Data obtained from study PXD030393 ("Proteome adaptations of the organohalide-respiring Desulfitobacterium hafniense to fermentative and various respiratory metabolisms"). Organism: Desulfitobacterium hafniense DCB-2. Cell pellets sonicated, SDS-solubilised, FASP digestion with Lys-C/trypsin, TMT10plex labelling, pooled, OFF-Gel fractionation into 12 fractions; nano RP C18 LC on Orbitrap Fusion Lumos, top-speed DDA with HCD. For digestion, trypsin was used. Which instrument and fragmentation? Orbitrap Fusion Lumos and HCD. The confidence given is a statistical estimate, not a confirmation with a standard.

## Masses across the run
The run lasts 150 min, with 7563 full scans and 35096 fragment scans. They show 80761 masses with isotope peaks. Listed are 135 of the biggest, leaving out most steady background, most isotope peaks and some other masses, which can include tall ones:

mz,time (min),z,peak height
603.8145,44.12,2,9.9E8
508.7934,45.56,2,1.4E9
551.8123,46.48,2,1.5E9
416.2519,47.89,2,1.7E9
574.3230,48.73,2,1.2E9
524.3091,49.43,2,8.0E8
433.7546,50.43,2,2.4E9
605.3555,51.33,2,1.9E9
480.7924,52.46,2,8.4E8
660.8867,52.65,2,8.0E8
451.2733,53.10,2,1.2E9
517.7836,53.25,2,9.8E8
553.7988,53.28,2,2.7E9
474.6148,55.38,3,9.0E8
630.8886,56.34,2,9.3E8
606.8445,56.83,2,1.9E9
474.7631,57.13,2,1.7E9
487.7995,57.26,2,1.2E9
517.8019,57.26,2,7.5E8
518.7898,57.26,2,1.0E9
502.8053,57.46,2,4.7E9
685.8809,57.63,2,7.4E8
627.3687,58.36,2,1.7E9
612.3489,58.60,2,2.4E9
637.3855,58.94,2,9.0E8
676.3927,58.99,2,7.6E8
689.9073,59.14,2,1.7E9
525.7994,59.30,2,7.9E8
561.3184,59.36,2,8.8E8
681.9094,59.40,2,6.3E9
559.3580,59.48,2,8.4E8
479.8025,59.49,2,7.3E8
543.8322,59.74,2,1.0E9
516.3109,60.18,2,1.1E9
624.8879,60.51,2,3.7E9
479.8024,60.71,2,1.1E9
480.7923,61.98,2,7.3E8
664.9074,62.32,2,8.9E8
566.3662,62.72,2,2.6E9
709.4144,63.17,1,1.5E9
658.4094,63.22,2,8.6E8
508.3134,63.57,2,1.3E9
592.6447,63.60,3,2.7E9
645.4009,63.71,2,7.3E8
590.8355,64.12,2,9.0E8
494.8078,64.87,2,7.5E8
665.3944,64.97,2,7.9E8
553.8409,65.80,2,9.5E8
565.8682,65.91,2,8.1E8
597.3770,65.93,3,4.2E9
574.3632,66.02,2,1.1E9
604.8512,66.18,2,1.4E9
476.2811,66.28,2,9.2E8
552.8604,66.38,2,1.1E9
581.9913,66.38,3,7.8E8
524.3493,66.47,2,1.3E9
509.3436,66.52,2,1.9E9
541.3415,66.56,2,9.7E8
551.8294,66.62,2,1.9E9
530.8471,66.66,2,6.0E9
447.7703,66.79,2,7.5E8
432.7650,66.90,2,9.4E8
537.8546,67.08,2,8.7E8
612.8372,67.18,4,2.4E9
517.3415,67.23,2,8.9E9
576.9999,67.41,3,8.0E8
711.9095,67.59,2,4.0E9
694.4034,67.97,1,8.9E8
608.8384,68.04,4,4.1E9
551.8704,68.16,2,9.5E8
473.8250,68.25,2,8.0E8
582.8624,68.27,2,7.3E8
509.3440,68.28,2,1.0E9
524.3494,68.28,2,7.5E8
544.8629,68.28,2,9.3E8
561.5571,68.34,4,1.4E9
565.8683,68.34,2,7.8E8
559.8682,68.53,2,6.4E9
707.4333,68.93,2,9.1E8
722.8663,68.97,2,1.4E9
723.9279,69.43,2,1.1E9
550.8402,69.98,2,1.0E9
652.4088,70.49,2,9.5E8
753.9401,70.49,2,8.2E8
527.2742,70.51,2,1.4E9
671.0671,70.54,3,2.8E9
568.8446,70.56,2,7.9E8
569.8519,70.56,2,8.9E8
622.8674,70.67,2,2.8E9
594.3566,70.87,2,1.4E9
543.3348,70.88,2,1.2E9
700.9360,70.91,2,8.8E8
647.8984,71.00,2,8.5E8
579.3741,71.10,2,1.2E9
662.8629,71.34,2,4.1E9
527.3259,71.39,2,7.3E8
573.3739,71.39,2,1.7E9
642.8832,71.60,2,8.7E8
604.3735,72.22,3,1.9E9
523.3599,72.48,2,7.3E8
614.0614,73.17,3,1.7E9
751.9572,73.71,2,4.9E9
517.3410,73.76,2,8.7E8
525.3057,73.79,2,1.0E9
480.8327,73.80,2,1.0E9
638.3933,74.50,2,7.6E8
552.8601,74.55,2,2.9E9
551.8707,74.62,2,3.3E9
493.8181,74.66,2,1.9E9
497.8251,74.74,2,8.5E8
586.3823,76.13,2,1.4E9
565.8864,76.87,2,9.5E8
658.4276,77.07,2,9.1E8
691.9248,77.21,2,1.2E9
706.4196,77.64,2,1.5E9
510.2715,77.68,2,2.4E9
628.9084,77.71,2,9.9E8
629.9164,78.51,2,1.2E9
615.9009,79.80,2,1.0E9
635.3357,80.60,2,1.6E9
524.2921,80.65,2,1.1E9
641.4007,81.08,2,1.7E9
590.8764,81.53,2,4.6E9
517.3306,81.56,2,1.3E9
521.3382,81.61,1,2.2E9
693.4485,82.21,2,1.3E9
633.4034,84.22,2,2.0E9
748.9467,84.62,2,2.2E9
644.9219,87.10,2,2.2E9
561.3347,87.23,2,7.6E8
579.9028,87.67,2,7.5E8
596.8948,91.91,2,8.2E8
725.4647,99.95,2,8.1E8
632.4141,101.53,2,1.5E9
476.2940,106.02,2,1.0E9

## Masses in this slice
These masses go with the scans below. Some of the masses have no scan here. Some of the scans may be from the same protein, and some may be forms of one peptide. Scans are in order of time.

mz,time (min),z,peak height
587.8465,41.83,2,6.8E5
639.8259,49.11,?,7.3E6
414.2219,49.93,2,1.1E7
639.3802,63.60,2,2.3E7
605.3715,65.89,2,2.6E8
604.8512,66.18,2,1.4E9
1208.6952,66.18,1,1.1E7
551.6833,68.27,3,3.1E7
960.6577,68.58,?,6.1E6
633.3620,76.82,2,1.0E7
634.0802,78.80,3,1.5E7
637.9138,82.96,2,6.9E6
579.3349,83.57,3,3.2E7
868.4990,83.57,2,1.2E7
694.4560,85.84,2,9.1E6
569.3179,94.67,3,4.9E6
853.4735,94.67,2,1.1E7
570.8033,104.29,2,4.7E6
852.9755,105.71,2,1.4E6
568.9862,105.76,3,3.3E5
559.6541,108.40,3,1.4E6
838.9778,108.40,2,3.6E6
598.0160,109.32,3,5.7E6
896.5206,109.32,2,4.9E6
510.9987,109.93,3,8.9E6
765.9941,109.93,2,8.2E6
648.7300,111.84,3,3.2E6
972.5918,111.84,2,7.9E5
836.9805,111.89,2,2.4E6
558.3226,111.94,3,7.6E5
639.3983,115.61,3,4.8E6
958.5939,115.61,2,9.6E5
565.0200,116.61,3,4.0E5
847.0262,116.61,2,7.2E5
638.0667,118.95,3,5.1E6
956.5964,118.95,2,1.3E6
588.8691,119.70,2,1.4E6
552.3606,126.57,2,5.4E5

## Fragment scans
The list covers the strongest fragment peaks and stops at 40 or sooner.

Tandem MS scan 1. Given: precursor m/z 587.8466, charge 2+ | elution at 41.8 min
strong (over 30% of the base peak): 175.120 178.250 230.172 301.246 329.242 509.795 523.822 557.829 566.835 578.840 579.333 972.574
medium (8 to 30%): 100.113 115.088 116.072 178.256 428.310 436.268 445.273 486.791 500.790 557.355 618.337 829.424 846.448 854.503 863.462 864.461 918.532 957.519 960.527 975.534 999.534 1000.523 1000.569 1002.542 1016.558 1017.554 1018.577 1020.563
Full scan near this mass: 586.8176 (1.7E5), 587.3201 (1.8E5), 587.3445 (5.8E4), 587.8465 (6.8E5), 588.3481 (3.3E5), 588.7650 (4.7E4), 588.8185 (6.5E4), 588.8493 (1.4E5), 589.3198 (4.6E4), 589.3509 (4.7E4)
Putative IDs:
1) [TMT6plex]-VVEGTRER, 0.98
Annotation: {"175.120": "y1", "230.172": "cleaved tag", "301.246": "a1", "329.242": "b1", "428.310": "b2", "436.268": "b6(2+)", "500.790": "b7(2+)", "557.355": "b3", "578.840": "precursor-18(2+)", "579.333": "precursor-17(2+)", "618.337": "y5", "829.424": "y7-17", "846.448": "y7", "854.503": "b6-17", "972.574": "a7", "1000.569": "b7"}

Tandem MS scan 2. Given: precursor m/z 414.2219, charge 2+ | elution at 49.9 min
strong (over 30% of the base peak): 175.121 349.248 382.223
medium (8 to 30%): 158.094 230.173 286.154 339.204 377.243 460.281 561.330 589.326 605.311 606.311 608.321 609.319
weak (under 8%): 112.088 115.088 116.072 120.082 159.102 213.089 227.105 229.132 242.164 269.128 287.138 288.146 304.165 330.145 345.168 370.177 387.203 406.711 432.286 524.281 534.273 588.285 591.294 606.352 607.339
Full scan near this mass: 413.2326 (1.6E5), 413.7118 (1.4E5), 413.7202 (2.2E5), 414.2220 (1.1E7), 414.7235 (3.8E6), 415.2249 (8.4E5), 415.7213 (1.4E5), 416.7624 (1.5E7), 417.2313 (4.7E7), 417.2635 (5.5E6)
Putative IDs: unidentified

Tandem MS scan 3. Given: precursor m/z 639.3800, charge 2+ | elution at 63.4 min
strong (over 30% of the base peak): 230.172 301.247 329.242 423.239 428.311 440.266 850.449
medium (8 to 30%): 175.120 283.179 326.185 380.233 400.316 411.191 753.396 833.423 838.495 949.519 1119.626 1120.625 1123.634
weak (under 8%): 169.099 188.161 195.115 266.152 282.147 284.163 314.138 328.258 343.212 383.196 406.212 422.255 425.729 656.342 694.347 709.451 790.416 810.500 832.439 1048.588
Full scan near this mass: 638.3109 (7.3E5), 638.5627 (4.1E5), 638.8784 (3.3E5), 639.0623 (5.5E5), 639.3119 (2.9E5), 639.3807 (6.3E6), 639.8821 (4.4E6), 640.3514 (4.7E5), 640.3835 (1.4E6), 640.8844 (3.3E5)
Putative IDs:
1) [TMT6plex]-VVPPSEPPAR, 0.99
Annotation: {"169.099": "int. PA", "175.120": "y1", "195.115": "int. PP", "230.172": "cleaved tag", "266.152": "int. PPA", "282.147": "int. PPS", "301.247": "a1", "314.138": "int. PSE", "326.185": "y3-17", "329.242": "b1", "343.212": "y3", "400.316": "a2", "411.191": "int. PPSE", "422.255": "y4-18", "423.239": "y4-17", "425.729": "y8(2+)", "428.311": "b2", "440.266": "y4", "656.342": "y6", "709.451": "b5", "753.396": "y7", "810.500": "a6", "832.439": "y8-18", "833.423": "y8-17", "838.495": "b6", "850.449": "y8", "949.519": "y9"}

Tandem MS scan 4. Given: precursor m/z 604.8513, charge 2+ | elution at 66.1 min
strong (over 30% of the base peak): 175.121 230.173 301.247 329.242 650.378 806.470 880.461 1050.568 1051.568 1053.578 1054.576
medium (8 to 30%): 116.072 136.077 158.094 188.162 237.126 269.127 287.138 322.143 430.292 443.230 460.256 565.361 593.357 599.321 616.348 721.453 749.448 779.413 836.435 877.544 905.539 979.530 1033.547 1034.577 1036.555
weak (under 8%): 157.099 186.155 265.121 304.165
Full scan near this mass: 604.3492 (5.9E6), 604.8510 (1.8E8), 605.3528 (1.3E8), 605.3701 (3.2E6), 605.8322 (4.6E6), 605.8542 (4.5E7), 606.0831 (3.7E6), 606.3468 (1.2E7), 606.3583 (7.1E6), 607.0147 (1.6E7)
Putative IDs:
1) [TMT6plex]-VTYGVGVER, 0.99
Annotation: {"136.077": "immonium Y", "157.099": "int. GV", "158.094": "y1-17", "175.121": "y1", "230.173": "cleaved tag", "237.126": "int. TY-28", "265.121": "int. TY", "287.138": "y2-17", "301.247": "a1", "304.165": "y2", "322.143": "int. TYG", "329.242": "b1", "430.292": "b2", "443.230": "y4-17", "460.256": "y4", "565.361": "a3", "593.357": "b3", "599.321": "y6-17", "616.348": "y6", "650.378": "b4", "721.453": "a5", "749.448": "b5", "779.413": "y7", "806.470": "b6", "877.544": "a7", "880.461": "y8", "905.539": "b7", "1034.577": "b8"}

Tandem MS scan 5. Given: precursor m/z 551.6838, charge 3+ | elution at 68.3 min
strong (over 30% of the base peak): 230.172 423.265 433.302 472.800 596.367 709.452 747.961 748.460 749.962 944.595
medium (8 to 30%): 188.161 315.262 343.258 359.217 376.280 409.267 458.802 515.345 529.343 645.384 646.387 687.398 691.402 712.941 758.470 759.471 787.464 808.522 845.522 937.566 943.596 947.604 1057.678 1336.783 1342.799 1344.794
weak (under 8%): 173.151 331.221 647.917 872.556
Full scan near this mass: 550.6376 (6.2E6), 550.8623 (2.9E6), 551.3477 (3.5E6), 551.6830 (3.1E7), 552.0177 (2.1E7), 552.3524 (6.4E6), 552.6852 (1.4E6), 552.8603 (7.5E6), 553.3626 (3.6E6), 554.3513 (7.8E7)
Putative IDs:
1) [TMT6plex]-EK[TMT6plex]EVLYGK[TMT6plex], 0.99
Annotation: {"230.172": "cleaved tag", "331.221": "a1", "359.217": "b1", "376.280": "y1", "423.265": "b3(2+)", "433.302": "y2", "472.800": "b4(2+)", "529.343": "b5(2+)", "596.367": "y3", "647.917": "y7(2+)", "709.452": "y4", "808.522": "y5", "845.522": "b3", "937.566": "y6", "944.595": "b4", "1057.678": "b5"}

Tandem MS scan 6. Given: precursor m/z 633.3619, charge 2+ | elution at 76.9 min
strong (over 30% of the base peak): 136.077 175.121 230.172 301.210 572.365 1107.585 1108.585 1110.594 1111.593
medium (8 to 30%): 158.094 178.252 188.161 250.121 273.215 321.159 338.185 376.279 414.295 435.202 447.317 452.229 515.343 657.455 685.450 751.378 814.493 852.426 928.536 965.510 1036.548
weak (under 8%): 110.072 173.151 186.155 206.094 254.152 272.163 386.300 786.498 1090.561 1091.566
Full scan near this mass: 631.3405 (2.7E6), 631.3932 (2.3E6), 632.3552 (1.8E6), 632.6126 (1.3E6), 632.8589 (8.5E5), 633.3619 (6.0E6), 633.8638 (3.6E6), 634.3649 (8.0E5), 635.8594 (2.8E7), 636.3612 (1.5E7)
Putative IDs:
1) [TMT6plex]-ALTGLENYR, 0.99
Annotation: {"136.077": "immonium Y", "158.094": "y1-17", "175.121": "y1", "230.172": "cleaved tag", "254.152": "int. LTG-18", "272.163": "int. LTG", "273.215": "a1", "301.210": "b1", "321.159": "y2-17", "338.185": "y2", "386.300": "a2", "414.295": "b2", "435.202": "y3-17", "452.229": "y3", "515.343": "b3", "572.365": "b4", "657.455": "a5", "685.450": "b5", "751.378": "y6", "786.498": "a6", "814.493": "b6", "852.426": "y7", "928.536": "b7", "965.510": "y8"}

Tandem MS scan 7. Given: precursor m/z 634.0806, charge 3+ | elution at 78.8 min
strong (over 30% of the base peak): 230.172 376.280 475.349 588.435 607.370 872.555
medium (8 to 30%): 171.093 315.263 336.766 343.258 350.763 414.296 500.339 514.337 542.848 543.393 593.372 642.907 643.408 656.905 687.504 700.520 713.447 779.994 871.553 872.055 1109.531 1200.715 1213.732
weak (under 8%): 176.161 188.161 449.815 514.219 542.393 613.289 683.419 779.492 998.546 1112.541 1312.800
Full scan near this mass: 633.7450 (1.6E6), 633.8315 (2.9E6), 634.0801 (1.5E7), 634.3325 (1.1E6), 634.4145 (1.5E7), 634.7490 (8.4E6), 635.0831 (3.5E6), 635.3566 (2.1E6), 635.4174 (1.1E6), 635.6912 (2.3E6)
Putative IDs:
1) [TMT6plex]-LK[TMT6plex]PTEGEVIVK[TMT6plex], 0.99
Annotation: {"230.172": "cleaved tag", "315.263": "a1", "343.258": "b1", "350.763": "b2(2+)", "376.280": "y1", "449.815": "b4(2+)", "475.349": "y2", "514.219": "int. PTEGE", "514.337": "b5(2+)", "542.848": "b6(2+)", "588.435": "y3", "607.370": "b7(2+)", "613.289": "int. PTEGEV", "656.905": "b8(2+)", "687.504": "y4", "700.520": "b2", "713.447": "b9(2+)", "779.492": "y10(2+)", "779.994": "y10(2+) iso1", "1200.715": "y9", "1213.732": "b7", "1312.800": "b8"}

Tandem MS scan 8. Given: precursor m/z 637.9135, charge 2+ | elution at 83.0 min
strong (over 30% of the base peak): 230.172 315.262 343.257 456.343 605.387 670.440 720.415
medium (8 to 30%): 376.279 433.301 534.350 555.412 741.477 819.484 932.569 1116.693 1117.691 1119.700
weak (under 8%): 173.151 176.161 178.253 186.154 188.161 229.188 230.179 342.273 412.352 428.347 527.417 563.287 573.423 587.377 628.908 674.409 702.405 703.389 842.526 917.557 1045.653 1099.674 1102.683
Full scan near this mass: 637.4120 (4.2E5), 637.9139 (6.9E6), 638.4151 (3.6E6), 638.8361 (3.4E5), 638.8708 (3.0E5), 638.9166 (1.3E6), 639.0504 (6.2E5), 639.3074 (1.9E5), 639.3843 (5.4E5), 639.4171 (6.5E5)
Putative IDs:
1) [TMT6plex]-VEGLAISK[TMT6plex], 0.40
2) [TMT6plex]-VEGLIASK[TMT6plex], 0.10
3) [TMT6plex]-LLSDLAGK[TMT6plex], 0.05
Annotation (first sequence): {"230.172": "cleaved tag", "376.279": "y1", "628.908": "precursor-18(2+)"}

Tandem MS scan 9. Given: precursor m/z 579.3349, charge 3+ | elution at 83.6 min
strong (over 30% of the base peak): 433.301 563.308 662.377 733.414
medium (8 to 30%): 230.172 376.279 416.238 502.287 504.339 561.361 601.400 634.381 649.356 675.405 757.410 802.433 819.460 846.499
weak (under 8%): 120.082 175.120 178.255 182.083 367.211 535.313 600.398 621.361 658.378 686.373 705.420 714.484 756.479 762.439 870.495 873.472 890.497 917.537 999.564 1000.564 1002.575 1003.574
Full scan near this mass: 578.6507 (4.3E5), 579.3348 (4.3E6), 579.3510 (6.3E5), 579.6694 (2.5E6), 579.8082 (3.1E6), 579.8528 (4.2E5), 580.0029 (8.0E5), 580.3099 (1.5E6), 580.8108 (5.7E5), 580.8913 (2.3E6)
Putative IDs:
1) [TMT6plex]-GEFVALAGSNGAGK[TMT6plex], 0.99
Annotation: {"120.082": "immonium F", "230.172": "cleaved tag", "376.279": "y1", "416.238": "b2", "433.301": "y2", "504.339": "y3", "535.313": "a3", "561.361": "y4", "563.308": "b3", "634.381": "a4", "658.378": "y5-17", "662.377": "b4", "675.405": "y5", "705.420": "a5", "733.414": "b5", "762.439": "y6", "802.433": "y7-17", "819.460": "y7", "846.499": "b6", "873.472": "y8-17", "890.497": "y8", "917.537": "b7", "1003.574": "y9"}

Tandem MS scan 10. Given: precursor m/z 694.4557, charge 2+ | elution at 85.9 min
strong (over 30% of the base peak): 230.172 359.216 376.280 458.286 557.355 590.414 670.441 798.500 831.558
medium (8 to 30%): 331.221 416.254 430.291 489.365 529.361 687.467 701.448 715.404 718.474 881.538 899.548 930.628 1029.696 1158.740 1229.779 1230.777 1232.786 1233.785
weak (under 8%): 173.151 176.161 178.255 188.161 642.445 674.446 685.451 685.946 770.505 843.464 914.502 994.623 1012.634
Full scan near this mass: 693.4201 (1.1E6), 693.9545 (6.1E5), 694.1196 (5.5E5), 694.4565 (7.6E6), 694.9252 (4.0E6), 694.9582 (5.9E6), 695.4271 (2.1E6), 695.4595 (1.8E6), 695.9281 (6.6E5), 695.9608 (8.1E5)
Putative IDs:
1) [TMT6plex]-EVVLQTIK[TMT6plex], 0.99
Annotation: {"230.172": "cleaved tag", "331.221": "a1", "359.216": "b1", "376.280": "y1", "430.291": "a2", "458.286": "b2", "489.365": "y2", "529.361": "a3", "557.355": "b3", "590.414": "y3", "642.445": "a4", "670.441": "b4", "685.451": "precursor-18(2+)", "685.946": "precursor-17(2+)", "701.448": "y4-17", "718.474": "y4", "770.505": "a5", "798.500": "b5", "831.558": "y5", "881.538": "b6-18", "899.548": "b6", "930.628": "y6", "994.623": "b7-18", "1012.634": "b7", "1029.696": "y7"}
Probable second peptide in the scan: [TMT6plex]-WLADQAVK[TMT6plex], charge 2, m/z 694.93; its peaks: y4 674.446, b4 715.404, b5 843.464, b6 914.502

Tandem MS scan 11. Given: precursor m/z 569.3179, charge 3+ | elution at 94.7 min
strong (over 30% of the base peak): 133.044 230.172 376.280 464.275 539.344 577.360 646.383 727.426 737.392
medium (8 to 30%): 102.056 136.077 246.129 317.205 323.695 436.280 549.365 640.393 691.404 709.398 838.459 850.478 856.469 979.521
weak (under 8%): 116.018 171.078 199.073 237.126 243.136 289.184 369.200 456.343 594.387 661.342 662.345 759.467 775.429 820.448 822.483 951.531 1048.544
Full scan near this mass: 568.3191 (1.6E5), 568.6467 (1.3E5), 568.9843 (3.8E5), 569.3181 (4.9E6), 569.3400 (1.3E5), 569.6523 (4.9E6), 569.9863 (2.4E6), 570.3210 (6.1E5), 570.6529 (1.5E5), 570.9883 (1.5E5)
Putative IDs:
1) [TMT6plex]-SFIC[Carbamidomethyl]LESTYK[TMT6plex], 0.99
Annotation: {"102.056": "immonium E", "133.044": "immonium C(cam)", "136.077": "immonium Y", "230.172": "cleaved tag", "243.136": "int. LE", "317.205": "b1", "376.280": "y1", "436.280": "a2", "464.275": "b2", "539.344": "y2", "549.365": "a3", "577.360": "b3", "640.393": "y3", "709.398": "a4", "727.426": "y4", "737.392": "b4", "822.483": "a5", "838.459": "y5-18", "850.478": "b5", "856.469": "y5", "951.531": "a6", "979.521": "b6", "1048.544": "b7-18"}

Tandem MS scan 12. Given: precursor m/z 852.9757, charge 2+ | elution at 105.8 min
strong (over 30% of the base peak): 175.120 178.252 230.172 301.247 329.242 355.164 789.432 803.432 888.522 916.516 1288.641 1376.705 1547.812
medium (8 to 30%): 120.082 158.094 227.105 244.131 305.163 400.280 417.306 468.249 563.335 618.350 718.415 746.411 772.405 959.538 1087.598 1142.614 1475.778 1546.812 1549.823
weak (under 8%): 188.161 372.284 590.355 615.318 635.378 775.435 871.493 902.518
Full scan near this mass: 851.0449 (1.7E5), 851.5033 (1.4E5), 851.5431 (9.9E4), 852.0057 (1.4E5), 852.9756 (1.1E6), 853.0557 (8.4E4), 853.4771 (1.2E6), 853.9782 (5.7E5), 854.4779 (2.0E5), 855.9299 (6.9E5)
Putative IDs:
1) [TMT6plex]-VAW[Dioxidation]QGIPEQLFR, 0.90
Annotation: {"120.082": "immonium F", "158.094": "y1-17", "175.120": "y1", "227.105": "int. PE", "230.172": "cleaved tag", "301.247": "a1", "305.163": "y2-17", "329.242": "b1", "355.164": "int. PEQ", "372.284": "a2", "400.280": "b2", "468.249": "int. IPEQ", "563.335": "y4", "590.355": "a3", "615.318": "int. PEQLF", "618.350": "b3", "718.415": "a4", "746.411": "b4", "772.405": "y6-17", "775.435": "a5", "789.432": "y6", "803.432": "b5", "888.522": "a6", "902.518": "y7", "916.516": "b6", "959.538": "y8", "1087.598": "y9", "1142.614": "b8", "1288.641": "y10-17", "1376.705": "y11"}

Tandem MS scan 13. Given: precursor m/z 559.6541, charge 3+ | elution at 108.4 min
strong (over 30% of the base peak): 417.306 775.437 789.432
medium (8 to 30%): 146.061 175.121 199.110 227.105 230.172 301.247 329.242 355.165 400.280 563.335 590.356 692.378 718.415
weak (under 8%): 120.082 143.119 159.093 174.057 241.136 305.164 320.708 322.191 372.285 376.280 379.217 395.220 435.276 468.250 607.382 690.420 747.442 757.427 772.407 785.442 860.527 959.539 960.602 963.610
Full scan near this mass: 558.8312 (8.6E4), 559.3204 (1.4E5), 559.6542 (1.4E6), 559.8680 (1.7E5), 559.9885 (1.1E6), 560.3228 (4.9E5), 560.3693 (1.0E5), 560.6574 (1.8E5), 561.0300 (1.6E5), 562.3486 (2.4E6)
Relative to scan 12, the neutral mass is about 28.00 Da lighter. Recurring here: that scan's b1, b2, y1, y4, y6 and y8. Shifted by that mass: that scan's b3 to 590.356, b4 to 718.415, b5 to 775.437.
Putative IDs:
1) [TMT6plex]-VAW[Trp->Kynurenin]QGIPEQLFR, 0.90
Annotation: {"120.082": "immonium F", "159.093": "immonium W", "175.121": "y1", "199.110": "int. PE-28", "227.105": "int. PE", "230.172": "cleaved tag", "301.247": "a1", "305.164": "y2-17", "322.191": "y2", "329.242": "b1", "355.165": "int. PEQ", "372.285": "a2", "395.220": "y6(2+)", "400.280": "b2", "435.276": "y3", "468.250": "int. IPEQ", "563.335": "y4", "590.356": "b3", "690.420": "a4", "692.378": "y5", "718.415": "b4", "747.442": "a5", "757.427": "b5-18", "772.407": "y6-17", "775.437": "b5", "789.432": "y6", "959.539": "y8"}

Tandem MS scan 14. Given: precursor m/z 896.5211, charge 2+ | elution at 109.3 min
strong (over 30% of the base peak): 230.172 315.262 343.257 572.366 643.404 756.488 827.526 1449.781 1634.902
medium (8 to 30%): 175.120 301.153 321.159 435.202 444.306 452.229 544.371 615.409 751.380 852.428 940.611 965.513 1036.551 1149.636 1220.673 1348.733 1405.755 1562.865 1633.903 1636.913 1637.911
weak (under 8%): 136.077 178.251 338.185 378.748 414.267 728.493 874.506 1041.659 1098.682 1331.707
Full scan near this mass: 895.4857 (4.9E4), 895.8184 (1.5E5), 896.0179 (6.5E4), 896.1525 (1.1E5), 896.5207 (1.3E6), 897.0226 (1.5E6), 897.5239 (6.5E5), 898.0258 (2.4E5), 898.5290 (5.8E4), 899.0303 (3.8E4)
Relative to scan 6, this peptide measures about 526.32 Da heavier. The peaks in common include scan 6's y1, y2, y3, y6, y7 and y8. Moved by the same mass: that scan's b1 to 827.526 (b6 here), b2 to 940.611 (b7 here), b3 to 1041.659 (b8 here), b4 to 1098.682 (b9 here).
Putative IDs:
1) [TMT6plex]-ITQALALTGLENYR, 0.99
Annotation: {"136.077": "immonium Y", "175.120": "y1", "230.172": "cleaved tag", "301.153": "int. TQA", "315.262": "a1", "321.159": "y2-17", "338.185": "y2", "343.257": "b1", "435.202": "y3-17", "444.306": "b2", "452.229": "y3", "544.371": "a3", "572.366": "b3", "615.409": "a4", "643.404": "b4", "728.493": "a5", "751.380": "y6", "756.488": "b5", "827.526": "b6", "852.428": "y7", "940.611": "b7", "965.513": "y8", "1036.551": "y9", "1041.659": "b8", "1098.682": "b9", "1149.636": "y10", "1220.673": "y11", "1331.707": "y12-17", "1348.733": "y12", "1449.781": "y13"}

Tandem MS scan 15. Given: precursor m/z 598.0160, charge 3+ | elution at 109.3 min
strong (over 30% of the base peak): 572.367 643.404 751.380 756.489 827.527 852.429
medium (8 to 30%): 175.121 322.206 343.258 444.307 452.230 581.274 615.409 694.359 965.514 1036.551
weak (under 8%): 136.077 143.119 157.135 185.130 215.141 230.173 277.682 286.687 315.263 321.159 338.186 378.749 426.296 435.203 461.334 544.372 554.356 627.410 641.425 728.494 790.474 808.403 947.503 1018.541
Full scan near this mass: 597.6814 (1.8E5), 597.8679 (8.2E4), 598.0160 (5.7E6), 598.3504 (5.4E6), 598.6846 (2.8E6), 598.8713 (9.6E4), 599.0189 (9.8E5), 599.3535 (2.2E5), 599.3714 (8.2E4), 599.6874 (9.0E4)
Same neutral mass as scan 14, at another charge and at about the same time. Shared peaks include scan 14's b6, y1, y2, y3, y6, y7, y8 and y9.
Putative IDs:
1) [TMT6plex]-ITQALALTGLENYR, 0.99
Annotation: {"136.077": "immonium Y", "157.135": "int. AL-28", "175.121": "y1", "185.130": "int. AL", "215.141": "int. LT", "230.173": "cleaved tag", "315.263": "a1", "321.159": "y2-17", "338.186": "y2", "343.258": "b1", "426.296": "b2-18", "435.203": "y3-17", "444.307": "b2", "452.230": "y3", "544.372": "a3", "554.356": "b3-18", "572.367": "b3", "581.274": "y4", "615.409": "a4", "643.404": "b4", "694.359": "y5", "728.494": "a5", "751.380": "y6", "756.489": "b5", "827.527": "b6", "852.429": "y7", "947.503": "y8-18", "965.514": "y8", "1018.541": "y9-18", "1036.551": "y9"}

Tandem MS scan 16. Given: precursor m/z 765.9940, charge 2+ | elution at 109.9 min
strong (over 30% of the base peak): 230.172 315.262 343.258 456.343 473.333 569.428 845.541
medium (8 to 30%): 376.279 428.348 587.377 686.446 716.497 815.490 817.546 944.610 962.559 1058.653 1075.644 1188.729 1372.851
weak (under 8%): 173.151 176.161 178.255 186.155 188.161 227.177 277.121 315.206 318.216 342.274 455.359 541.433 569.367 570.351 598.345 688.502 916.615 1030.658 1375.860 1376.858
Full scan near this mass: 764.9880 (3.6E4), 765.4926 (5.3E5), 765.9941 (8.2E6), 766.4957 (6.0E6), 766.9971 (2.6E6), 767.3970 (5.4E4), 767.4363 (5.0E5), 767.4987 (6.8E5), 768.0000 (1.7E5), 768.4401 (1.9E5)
Putative IDs:
1) [TMT6plex]-IIIFEVNPK[TMT6plex], 0.99
Annotation: {"227.177": "int. II", "230.172": "cleaved tag", "277.121": "int. FE", "315.262": "a1", "343.258": "b1", "376.279": "y1", "428.348": "a2", "456.343": "b2", "473.333": "y2", "541.433": "a3", "569.367": "y3-18", "569.428": "b3", "570.351": "y3-17", "587.377": "y3", "686.446": "y4", "688.502": "a4", "716.497": "b4", "815.490": "y5", "817.546": "a5", "845.541": "b5", "916.615": "a6", "944.610": "b6", "962.559": "y6", "1030.658": "a7", "1058.653": "b7", "1075.644": "y7", "1188.729": "y8"}

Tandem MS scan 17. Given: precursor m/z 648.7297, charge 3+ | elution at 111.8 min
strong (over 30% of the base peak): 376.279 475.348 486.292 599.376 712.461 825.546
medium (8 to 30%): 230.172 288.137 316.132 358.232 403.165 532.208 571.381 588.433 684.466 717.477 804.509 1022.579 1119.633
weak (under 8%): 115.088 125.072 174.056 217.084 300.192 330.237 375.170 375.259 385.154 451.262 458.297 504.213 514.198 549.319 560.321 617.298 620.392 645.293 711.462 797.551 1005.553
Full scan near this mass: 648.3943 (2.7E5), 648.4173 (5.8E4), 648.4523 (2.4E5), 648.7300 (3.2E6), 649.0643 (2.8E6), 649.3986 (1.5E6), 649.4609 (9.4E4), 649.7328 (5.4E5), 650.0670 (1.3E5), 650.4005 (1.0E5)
Putative IDs:
1) [TMT6plex]-QQLLIPW[Dioxidation]SEIVK[TMT6plex], 0.90
Annotation: {"217.084": "int. SE", "230.172": "cleaved tag", "288.137": "int. PW[Dioxidation]-28", "316.132": "int. PW[Dioxidation]", "330.237": "a1", "358.232": "b1", "376.279": "y1", "385.154": "int. PW[Dioxidation]S-18", "403.165": "int. PW[Dioxidation]S", "458.297": "a2", "475.348": "y2", "486.292": "b2", "532.208": "int. PW[Dioxidation]SE", "560.321": "y7(2+)", "571.381": "a3", "588.433": "y3", "599.376": "b3", "645.293": "int. PW[Dioxidation]SEI", "684.466": "a4", "712.461": "b4", "717.477": "y4", "797.551": "a5", "804.509": "y5", "825.546": "b5", "1005.553": "y6-17", "1022.579": "y6", "1119.633": "y7"}

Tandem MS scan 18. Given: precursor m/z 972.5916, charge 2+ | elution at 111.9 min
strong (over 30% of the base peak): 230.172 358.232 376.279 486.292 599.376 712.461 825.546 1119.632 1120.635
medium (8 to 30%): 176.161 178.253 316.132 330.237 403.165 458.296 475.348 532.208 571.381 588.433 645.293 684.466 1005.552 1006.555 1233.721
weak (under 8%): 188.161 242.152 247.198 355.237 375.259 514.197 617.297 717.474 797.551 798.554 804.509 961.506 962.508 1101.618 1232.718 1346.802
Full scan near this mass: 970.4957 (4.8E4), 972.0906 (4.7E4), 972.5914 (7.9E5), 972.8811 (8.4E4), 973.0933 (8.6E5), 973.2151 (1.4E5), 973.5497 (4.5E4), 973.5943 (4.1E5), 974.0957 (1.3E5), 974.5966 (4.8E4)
The same neutral mass as scan 17, in a different charge state and at about the same time. The peaks in common include scan 17's b4, b5, y1, y2, y3, y4, y5 and y7.
Putative IDs:
1) [TMT6plex]-QQLLIPW[Dioxidation]SEIVK[TMT6plex], 0.90
Annotation: {"230.172": "cleaved tag", "242.152": "int. QL", "316.132": "int. PW[Dioxidation]", "330.237": "a1", "355.237": "int. QLL", "358.232": "b1", "376.279": "y1", "403.165": "int. PW[Dioxidation]S", "458.296": "a2", "475.348": "y2", "486.292": "b2", "532.208": "int. PW[Dioxidation]SE", "571.381": "a3", "588.433": "y3", "599.376": "b3", "645.293": "int. PW[Dioxidation]SEI", "684.466": "a4", "712.461": "b4", "717.474": "y4", "797.551": "a5", "798.554": "a5 iso1", "804.509": "y5", "825.546": "b5", "1005.552": "y6-17", "1006.555": "y6-17 iso1", "1101.618": "y7-18", "1119.632": "y7", "1120.635": "y7 iso1", "1232.718": "y8"}

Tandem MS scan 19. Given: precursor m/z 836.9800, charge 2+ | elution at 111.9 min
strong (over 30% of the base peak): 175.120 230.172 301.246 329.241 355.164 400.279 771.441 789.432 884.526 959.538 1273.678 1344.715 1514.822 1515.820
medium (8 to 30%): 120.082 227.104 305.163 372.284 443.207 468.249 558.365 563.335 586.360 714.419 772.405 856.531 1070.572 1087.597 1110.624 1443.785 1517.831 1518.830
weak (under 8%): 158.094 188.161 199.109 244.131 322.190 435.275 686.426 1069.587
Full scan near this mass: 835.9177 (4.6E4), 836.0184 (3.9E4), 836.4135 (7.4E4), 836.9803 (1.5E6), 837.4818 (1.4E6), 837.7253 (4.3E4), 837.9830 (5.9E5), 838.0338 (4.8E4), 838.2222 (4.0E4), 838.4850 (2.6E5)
Against scan 13, this peptide measures about 4.00 Da lighter. The peaks in common include scan 13's b1, b2, y1, y2, y3, y4, y6 and y8. Shifted by that mass: that scan's b3 to 586.360, b4 to 714.419, b5 to 771.441.
Putative IDs:
1) [TMT6plex]-VAWQGIPEQLFR, 0.99
Annotation: {"120.082": "immonium F", "158.094": "y1-17", "175.120": "y1", "199.109": "int. PE-28", "227.104": "int. PE", "230.172": "cleaved tag", "301.246": "a1", "305.163": "y2-17", "322.190": "y2", "329.241": "b1", "355.164": "int. PEQ", "372.284": "a2", "400.279": "b2", "435.275": "y3", "443.207": "int. AWQG", "468.249": "int. IPEQ", "558.365": "a3", "563.335": "y4", "586.360": "b3", "686.426": "a4", "714.419": "b4", "771.441": "b5", "772.405": "y6-17", "789.432": "y6", "856.531": "a6", "884.526": "b6", "959.538": "y8", "1069.587": "y9-18", "1070.572": "y9-17", "1087.597": "y9", "1110.624": "b8", "1273.678": "y10", "1344.715": "y11"}

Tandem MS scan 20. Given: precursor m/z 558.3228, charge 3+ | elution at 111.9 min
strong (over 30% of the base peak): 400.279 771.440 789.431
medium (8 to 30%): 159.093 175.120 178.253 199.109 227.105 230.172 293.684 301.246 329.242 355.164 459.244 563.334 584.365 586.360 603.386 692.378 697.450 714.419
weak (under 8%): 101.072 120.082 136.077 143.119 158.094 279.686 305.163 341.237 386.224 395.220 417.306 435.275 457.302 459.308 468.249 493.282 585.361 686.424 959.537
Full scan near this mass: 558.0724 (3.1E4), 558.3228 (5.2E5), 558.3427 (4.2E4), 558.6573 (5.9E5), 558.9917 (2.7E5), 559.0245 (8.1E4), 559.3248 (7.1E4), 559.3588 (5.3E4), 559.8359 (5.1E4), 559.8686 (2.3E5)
Same neutral mass as scan 19, at another charge and at about the same time. Shared peaks include scan 19's b3, b4, b5, y1, y3, y4, y6 and y8.
Putative IDs:
1) [TMT6plex]-VAWQGIPEQLFR, 0.99
Annotation: {"101.072": "immonium Q", "120.082": "immonium F", "158.094": "y1-17", "159.093": "immonium W", "175.120": "y1", "199.109": "int. PE-28", "227.105": "int. PE", "230.172": "cleaved tag", "301.246": "a1", "305.163": "y2-17", "329.242": "b1", "355.164": "int. PEQ", "395.220": "y6(2+)", "400.279": "b2", "435.275": "y3", "468.249": "int. IPEQ", "563.334": "y4", "586.360": "b3", "686.424": "a4", "692.378": "y5", "714.419": "b4", "771.440": "b5", "789.431": "y6", "959.537": "y8"}

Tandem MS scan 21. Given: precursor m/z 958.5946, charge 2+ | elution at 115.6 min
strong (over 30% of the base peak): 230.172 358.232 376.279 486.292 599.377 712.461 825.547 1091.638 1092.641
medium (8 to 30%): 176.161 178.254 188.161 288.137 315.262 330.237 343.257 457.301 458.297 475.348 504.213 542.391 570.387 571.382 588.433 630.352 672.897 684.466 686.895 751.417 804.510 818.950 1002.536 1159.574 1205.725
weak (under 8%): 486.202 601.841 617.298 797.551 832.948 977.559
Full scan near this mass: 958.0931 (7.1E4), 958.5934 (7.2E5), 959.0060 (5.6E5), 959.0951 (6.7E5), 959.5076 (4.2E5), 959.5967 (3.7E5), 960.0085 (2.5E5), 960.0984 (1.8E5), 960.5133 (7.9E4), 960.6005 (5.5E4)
Compared with scan 17, the neutral mass is about 27.99 Da lighter. Shared peaks include that scan's b2, b3, b4, b5, y1, y2, y3 and y5. Moved by the same mass: that scan's y7 to 1091.638.
Putative IDs:
1) [TMT6plex]-QQLLIPW[Trp->Kynurenin]SEIVK[TMT6plex], 0.90
Annotation: {"230.172": "cleaved tag", "288.137": "int. PW[Trp->Kynurenin]", "330.237": "a1", "358.232": "b1", "376.279": "y1", "458.297": "a2", "475.348": "y2", "486.292": "b2", "504.213": "int. PW[Trp->Kynurenin]SE", "571.382": "a3", "588.433": "y3", "599.377": "b3", "617.298": "int. PW[Trp->Kynurenin]SEI", "684.466": "a4", "712.461": "b4", "797.551": "a5", "804.510": "y5", "825.547": "b5", "977.559": "y6-17", "1091.638": "y7"}

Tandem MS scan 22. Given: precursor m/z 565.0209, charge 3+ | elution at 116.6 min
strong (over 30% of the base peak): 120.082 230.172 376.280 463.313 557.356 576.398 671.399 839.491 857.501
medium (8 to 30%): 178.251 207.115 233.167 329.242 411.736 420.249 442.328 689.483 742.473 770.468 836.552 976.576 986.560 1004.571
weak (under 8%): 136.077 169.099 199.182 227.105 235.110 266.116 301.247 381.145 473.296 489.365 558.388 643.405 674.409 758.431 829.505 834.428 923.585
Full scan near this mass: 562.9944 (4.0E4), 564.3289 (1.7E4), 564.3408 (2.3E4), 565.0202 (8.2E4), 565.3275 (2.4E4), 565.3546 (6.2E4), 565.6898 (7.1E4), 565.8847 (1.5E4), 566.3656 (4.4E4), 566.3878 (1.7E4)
Putative IDs:
1) [TMT6plex]-VLDNVSFILSK[TMT6plex], 0.99
Annotation: {"120.082": "immonium F", "207.115": "int. SF-28", "230.172": "cleaved tag", "235.110": "int. SF", "301.247": "a1", "329.242": "b1", "376.280": "y1", "442.328": "b2", "463.313": "y2", "557.356": "b3", "558.388": "y3-18", "576.398": "y3", "643.405": "a4", "671.399": "b4", "689.483": "y4", "742.473": "a5", "770.468": "b5", "829.505": "a6", "836.552": "y5", "839.491": "b6-18", "857.501": "b6", "923.585": "y6", "976.576": "a7", "986.560": "b7-18", "1004.571": "b7"}

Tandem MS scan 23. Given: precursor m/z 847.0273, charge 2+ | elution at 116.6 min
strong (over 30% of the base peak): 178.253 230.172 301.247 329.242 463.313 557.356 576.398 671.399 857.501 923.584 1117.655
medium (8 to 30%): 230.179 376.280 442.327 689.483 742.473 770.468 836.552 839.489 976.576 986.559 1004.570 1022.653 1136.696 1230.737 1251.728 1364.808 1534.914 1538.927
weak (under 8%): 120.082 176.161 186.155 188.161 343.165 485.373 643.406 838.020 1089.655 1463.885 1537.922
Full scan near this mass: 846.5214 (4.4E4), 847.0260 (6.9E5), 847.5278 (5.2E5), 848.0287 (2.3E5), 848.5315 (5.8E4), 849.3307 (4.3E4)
The same neutral mass as scan 22, at another charge and at about the same time. The peaks in common include scan 22's b6, b7, y1, y2, y3, y4, y5 and y6.
Putative IDs:
1) [TMT6plex]-VLDNVSFILSK[TMT6plex], 0.99
Annotation: {"120.082": "immonium F", "230.172": "cleaved tag", "301.247": "a1", "329.242": "b1", "343.165": "int. LDN", "376.280": "y1", "442.327": "b2", "463.313": "y2", "557.356": "b3", "576.398": "y3", "643.406": "a4", "671.399": "b4", "689.483": "y4", "742.473": "a5", "770.468": "b5", "836.552": "y5", "838.020": "precursor-18(2+)", "839.489": "b6-18", "857.501": "b6", "923.584": "y6", "976.576": "a7", "986.559": "b7-18", "1004.570": "b7", "1022.653": "y7", "1089.655": "a8", "1117.655": "b8", "1136.696": "y8", "1230.737": "b9", "1251.728": "y9", "1364.808": "y10"}

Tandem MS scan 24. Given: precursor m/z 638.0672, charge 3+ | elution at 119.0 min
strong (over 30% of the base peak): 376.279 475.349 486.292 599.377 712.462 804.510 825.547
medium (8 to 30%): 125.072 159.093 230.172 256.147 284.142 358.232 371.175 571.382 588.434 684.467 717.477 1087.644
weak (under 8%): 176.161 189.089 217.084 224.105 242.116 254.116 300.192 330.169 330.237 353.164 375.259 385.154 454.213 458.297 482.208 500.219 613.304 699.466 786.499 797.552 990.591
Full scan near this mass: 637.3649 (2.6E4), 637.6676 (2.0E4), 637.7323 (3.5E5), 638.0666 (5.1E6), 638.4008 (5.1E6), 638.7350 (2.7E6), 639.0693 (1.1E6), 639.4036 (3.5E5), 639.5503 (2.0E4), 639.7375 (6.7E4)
Compared with scan 21, this peptide measures about 3.99 Da lighter. Shared peaks include scan 21's b2, b3, b4, b5, y1, y2, y3 and y5. Shifted by that mass: scan 21's y7 to 1087.644.
Putative IDs:
1) [TMT6plex]-QQLLIPWSEIVK[TMT6plex], 0.99
Annotation: {"159.093": "immonium W", "189.089": "int. SE-28", "217.084": "int. SE", "230.172": "cleaved tag", "256.147": "int. PW-28", "284.142": "int. PW", "330.169": "int. SEI", "330.237": "a1", "353.164": "int. PWS-18", "358.232": "b1", "371.175": "int. PWS", "376.279": "y1", "458.297": "a2", "475.349": "y2", "486.292": "b2", "500.219": "int. PWSE", "571.382": "a3", "588.434": "y3", "599.377": "b3", "613.304": "int. PWSEI", "684.467": "a4", "699.466": "y4-18", "712.462": "b4", "717.477": "y4", "786.499": "y5-18", "797.552": "a5", "804.510": "y5", "825.547": "b5", "990.591": "y6", "1087.644": "y7"}

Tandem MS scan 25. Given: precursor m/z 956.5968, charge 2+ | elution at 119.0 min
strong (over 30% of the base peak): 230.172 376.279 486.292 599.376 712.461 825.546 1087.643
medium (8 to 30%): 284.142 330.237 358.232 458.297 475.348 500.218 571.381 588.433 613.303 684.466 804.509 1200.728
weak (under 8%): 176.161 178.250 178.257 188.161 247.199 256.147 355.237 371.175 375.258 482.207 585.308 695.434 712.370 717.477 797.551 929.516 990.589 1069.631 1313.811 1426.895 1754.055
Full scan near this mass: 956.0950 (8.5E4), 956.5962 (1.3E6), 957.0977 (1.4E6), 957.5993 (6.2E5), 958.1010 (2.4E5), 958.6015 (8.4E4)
Same neutral mass as scan 24, at another charge and at about the same time. Recurring here: that scan's b5, y1, y2, y3, y4, y5, y6 and y7.
Putative IDs:
1) [TMT6plex]-QQLLIPWSEIVK[TMT6plex], 0.99
Annotation: {"230.172": "cleaved tag", "256.147": "int. PW-28", "284.142": "int. PW", "330.237": "a1", "355.237": "int. QLL", "358.232": "b1", "371.175": "int. PWS", "376.279": "y1", "458.297": "a2", "475.348": "y2", "486.292": "b2", "500.218": "int. PWSE", "571.381": "a3", "588.433": "y3", "599.376": "b3", "613.303": "int. PWSEI", "684.466": "a4", "695.434": "b4-17", "712.370": "int. PWSEIV", "712.461": "b4", "717.477": "y4", "797.551": "a5", "804.509": "y5", "825.546": "b5", "990.589": "y6", "1069.631": "y7-18", "1087.643": "y7", "1200.728": "y8", "1313.811": "y9", "1426.895": "y10"}

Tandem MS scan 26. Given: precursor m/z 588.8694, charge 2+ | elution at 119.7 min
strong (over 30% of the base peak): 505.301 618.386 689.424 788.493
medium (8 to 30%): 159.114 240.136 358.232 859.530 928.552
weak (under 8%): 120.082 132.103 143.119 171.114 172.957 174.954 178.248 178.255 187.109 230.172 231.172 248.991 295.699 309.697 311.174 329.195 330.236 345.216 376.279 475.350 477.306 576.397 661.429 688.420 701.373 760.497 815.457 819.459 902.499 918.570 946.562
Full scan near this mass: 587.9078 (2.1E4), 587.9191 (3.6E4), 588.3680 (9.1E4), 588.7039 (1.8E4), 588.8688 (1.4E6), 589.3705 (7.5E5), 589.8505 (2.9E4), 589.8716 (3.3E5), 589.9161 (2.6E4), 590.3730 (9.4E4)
Putative IDs:
1) [TMT6plex]-QFIAVASVL, 0.99
Annotation: {"120.082": "immonium F", "132.103": "y1", "143.119": "int. AV-28", "159.114": "int. SV-28", "171.114": "int. AV", "187.109": "int. SV", "230.172": "cleaved tag", "231.172": "y2", "330.236": "a1", "358.232": "b1", "477.306": "a2", "505.301": "b2", "618.386": "b3", "661.429": "a4", "689.424": "b4", "760.497": "a5", "788.493": "b5", "859.530": "b6", "918.570": "a7", "928.552": "b7-18", "946.562": "b7"}

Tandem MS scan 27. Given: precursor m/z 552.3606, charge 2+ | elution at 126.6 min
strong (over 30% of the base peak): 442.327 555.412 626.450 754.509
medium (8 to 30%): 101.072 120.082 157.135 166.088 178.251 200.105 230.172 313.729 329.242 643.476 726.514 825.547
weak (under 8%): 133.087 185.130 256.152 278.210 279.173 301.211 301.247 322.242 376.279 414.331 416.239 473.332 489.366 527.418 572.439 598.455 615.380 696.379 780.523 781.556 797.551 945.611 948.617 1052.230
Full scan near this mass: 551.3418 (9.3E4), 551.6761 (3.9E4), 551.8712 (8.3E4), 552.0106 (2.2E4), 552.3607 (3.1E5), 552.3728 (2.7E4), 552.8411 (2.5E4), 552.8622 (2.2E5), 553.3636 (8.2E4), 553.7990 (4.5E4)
Putative IDs:
1) [TMT6plex]-VLLAQALF, 0.99
Annotation: {"101.072": "immonium Q", "120.082": "immonium F", "157.135": "int. LA-28", "166.088": "y1", "185.130": "int. LA", "200.105": "int. AQ", "230.172": "cleaved tag", "279.173": "y2", "301.247": "a1", "329.242": "b1", "414.331": "a2", "442.327": "b2", "527.418": "a3", "555.412": "b3", "598.455": "a4", "626.450": "b4", "726.514": "a5", "754.509": "b5", "797.551": "a6", "825.547": "b6"}

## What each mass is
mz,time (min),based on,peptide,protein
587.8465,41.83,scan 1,[TMT6plex]-VVEGTRER,rplS
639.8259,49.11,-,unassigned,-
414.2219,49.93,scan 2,unassigned,-
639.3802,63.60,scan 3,[TMT6plex]-VVPPSEPPAR,ABC transporter related (B8FSB6)
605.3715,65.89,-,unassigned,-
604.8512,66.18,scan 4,[TMT6plex]-VTYGVGVER,rplS
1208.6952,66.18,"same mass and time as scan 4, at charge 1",[TMT6plex]-VTYGVGVER,rplS
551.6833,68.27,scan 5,[TMT6plex]-EK[TMT6plex]EVLYGK[TMT6plex],ABC transporter related (B8FP85)
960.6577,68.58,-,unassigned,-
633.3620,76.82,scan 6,[TMT6plex]-ALTGLENYR,ABC transporter related (B8FSB6)
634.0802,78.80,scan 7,[TMT6plex]-LK[TMT6plex]PTEGEVIVK[TMT6plex],ABC transporter related (B8FSB6)
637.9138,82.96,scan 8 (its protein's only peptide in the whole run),[TMT6plex]-VEGLAISK[TMT6plex] (only a guess),"Uncharacterized protein (B8FRC5), if the peptide is right (rests on one peptide)"
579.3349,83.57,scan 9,[TMT6plex]-GEFVALAGSNGAGK[TMT6plex],ABC transporter related (B8FSB6)
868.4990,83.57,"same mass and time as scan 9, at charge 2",[TMT6plex]-GEFVALAGSNGAGK[TMT6plex],ABC transporter related (B8FSB6)
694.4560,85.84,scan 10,[TMT6plex]-EVVLQTIK[TMT6plex],DegV family protein (B8FTI0)
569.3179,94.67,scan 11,[TMT6plex]-SFIC[Carbamidomethyl]LESTYK[TMT6plex],Probable butyrate:acetyl-CoA coenzyme A-transferase (B8FXG2)
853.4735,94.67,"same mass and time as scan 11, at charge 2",[TMT6plex]-SFIC[Carbamidomethyl]LESTYK[TMT6plex],Probable butyrate:acetyl-CoA coenzyme A-transferase (B8FXG2)
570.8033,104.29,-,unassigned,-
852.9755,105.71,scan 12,[TMT6plex]-VAW[Dioxidation]QGIPEQLFR,ABC transporter related (B8FSB6)
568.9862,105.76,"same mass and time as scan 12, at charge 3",[TMT6plex]-VAW[Dioxidation]QGIPEQLFR,ABC transporter related (B8FSB6)
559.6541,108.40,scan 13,[TMT6plex]-VAW[Trp->Kynurenin]QGIPEQLFR,ABC transporter related (B8FSB6)
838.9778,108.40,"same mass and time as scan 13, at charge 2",[TMT6plex]-VAW[Trp->Kynurenin]QGIPEQLFR,ABC transporter related (B8FSB6)
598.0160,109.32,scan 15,[TMT6plex]-ITQALALTGLENYR,ABC transporter related (B8FSB6)
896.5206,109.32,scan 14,[TMT6plex]-ITQALALTGLENYR,ABC transporter related (B8FSB6)
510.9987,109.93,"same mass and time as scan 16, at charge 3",[TMT6plex]-IIIFEVNPK[TMT6plex],Probable butyrate:acetyl-CoA coenzyme A-transferase (B8FXG2)
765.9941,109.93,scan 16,[TMT6plex]-IIIFEVNPK[TMT6plex],Probable butyrate:acetyl-CoA coenzyme A-transferase (B8FXG2)
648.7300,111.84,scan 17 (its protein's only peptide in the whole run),[TMT6plex]-QQLLIPW[Dioxidation]SEIVK[TMT6plex],Uncharacterized protein (B8FW01) (rests on one peptide)
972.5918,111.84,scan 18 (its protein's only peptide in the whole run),[TMT6plex]-QQLLIPW[Dioxidation]SEIVK[TMT6plex],Uncharacterized protein (B8FW01) (rests on one peptide)
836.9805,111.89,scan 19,[TMT6plex]-VAWQGIPEQLFR,ABC transporter related (B8FSB6)
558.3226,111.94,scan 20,[TMT6plex]-VAWQGIPEQLFR,ABC transporter related (B8FSB6)
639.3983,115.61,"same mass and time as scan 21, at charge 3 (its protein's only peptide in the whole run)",[TMT6plex]-QQLLIPW[Trp->Kynurenin]SEIVK[TMT6plex],Uncharacterized protein (B8FW01) (rests on one peptide)
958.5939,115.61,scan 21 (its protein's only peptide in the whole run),[TMT6plex]-QQLLIPW[Trp->Kynurenin]SEIVK[TMT6plex],Uncharacterized protein (B8FW01) (rests on one peptide)
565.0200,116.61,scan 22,[TMT6plex]-VLDNVSFILSK[TMT6plex],ABC transporter related (B8FP85)
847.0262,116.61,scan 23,[TMT6plex]-VLDNVSFILSK[TMT6plex],ABC transporter related (B8FP85)
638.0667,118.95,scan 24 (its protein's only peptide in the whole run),[TMT6plex]-QQLLIPWSEIVK[TMT6plex],Uncharacterized protein (B8FW01) (rests on one peptide)
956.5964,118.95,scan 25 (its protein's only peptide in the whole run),[TMT6plex]-QQLLIPWSEIVK[TMT6plex],Uncharacterized protein (B8FW01) (rests on one peptide)
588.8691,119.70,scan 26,[TMT6plex]-QFIAVASVL,ABC transporter related (B8FSB6)
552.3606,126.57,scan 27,[TMT6plex]-VLLAQALF,ABC transporter related (B8FP85)

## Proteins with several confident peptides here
- Scans 1 and 4: 2 peptides of Large ribosomal subunit protein bL19 (rplS, B8FRL1). These scans cover residues 31-38 and 63-71 of its 113 residues.
- Scans 3, 6, 7, 9, 12, 13, 14, 15, 19, 20 and 26: 7 peptides of ABC transporter related (Dhaf_3888, B8FSB6). These scans cover residues 223-234, 291-300, 345-358, 369-379, 433-446 and 459-467 of its 593 residues.
- Scans 5, 22, 23 and 27: 3 peptides of ABC transporter related (Dhaf_1560, B8FP85). These scans cover residues 122-129, 188-195 and 358-368 of its 554 residues.
- Scans 11 and 16: 2 peptides of Probable butyrate:acetyl-CoA coenzyme A-transferase (Dhaf_2858, B8FXG2). These scans cover residues 151-159 and 357-366 of its 446 residues.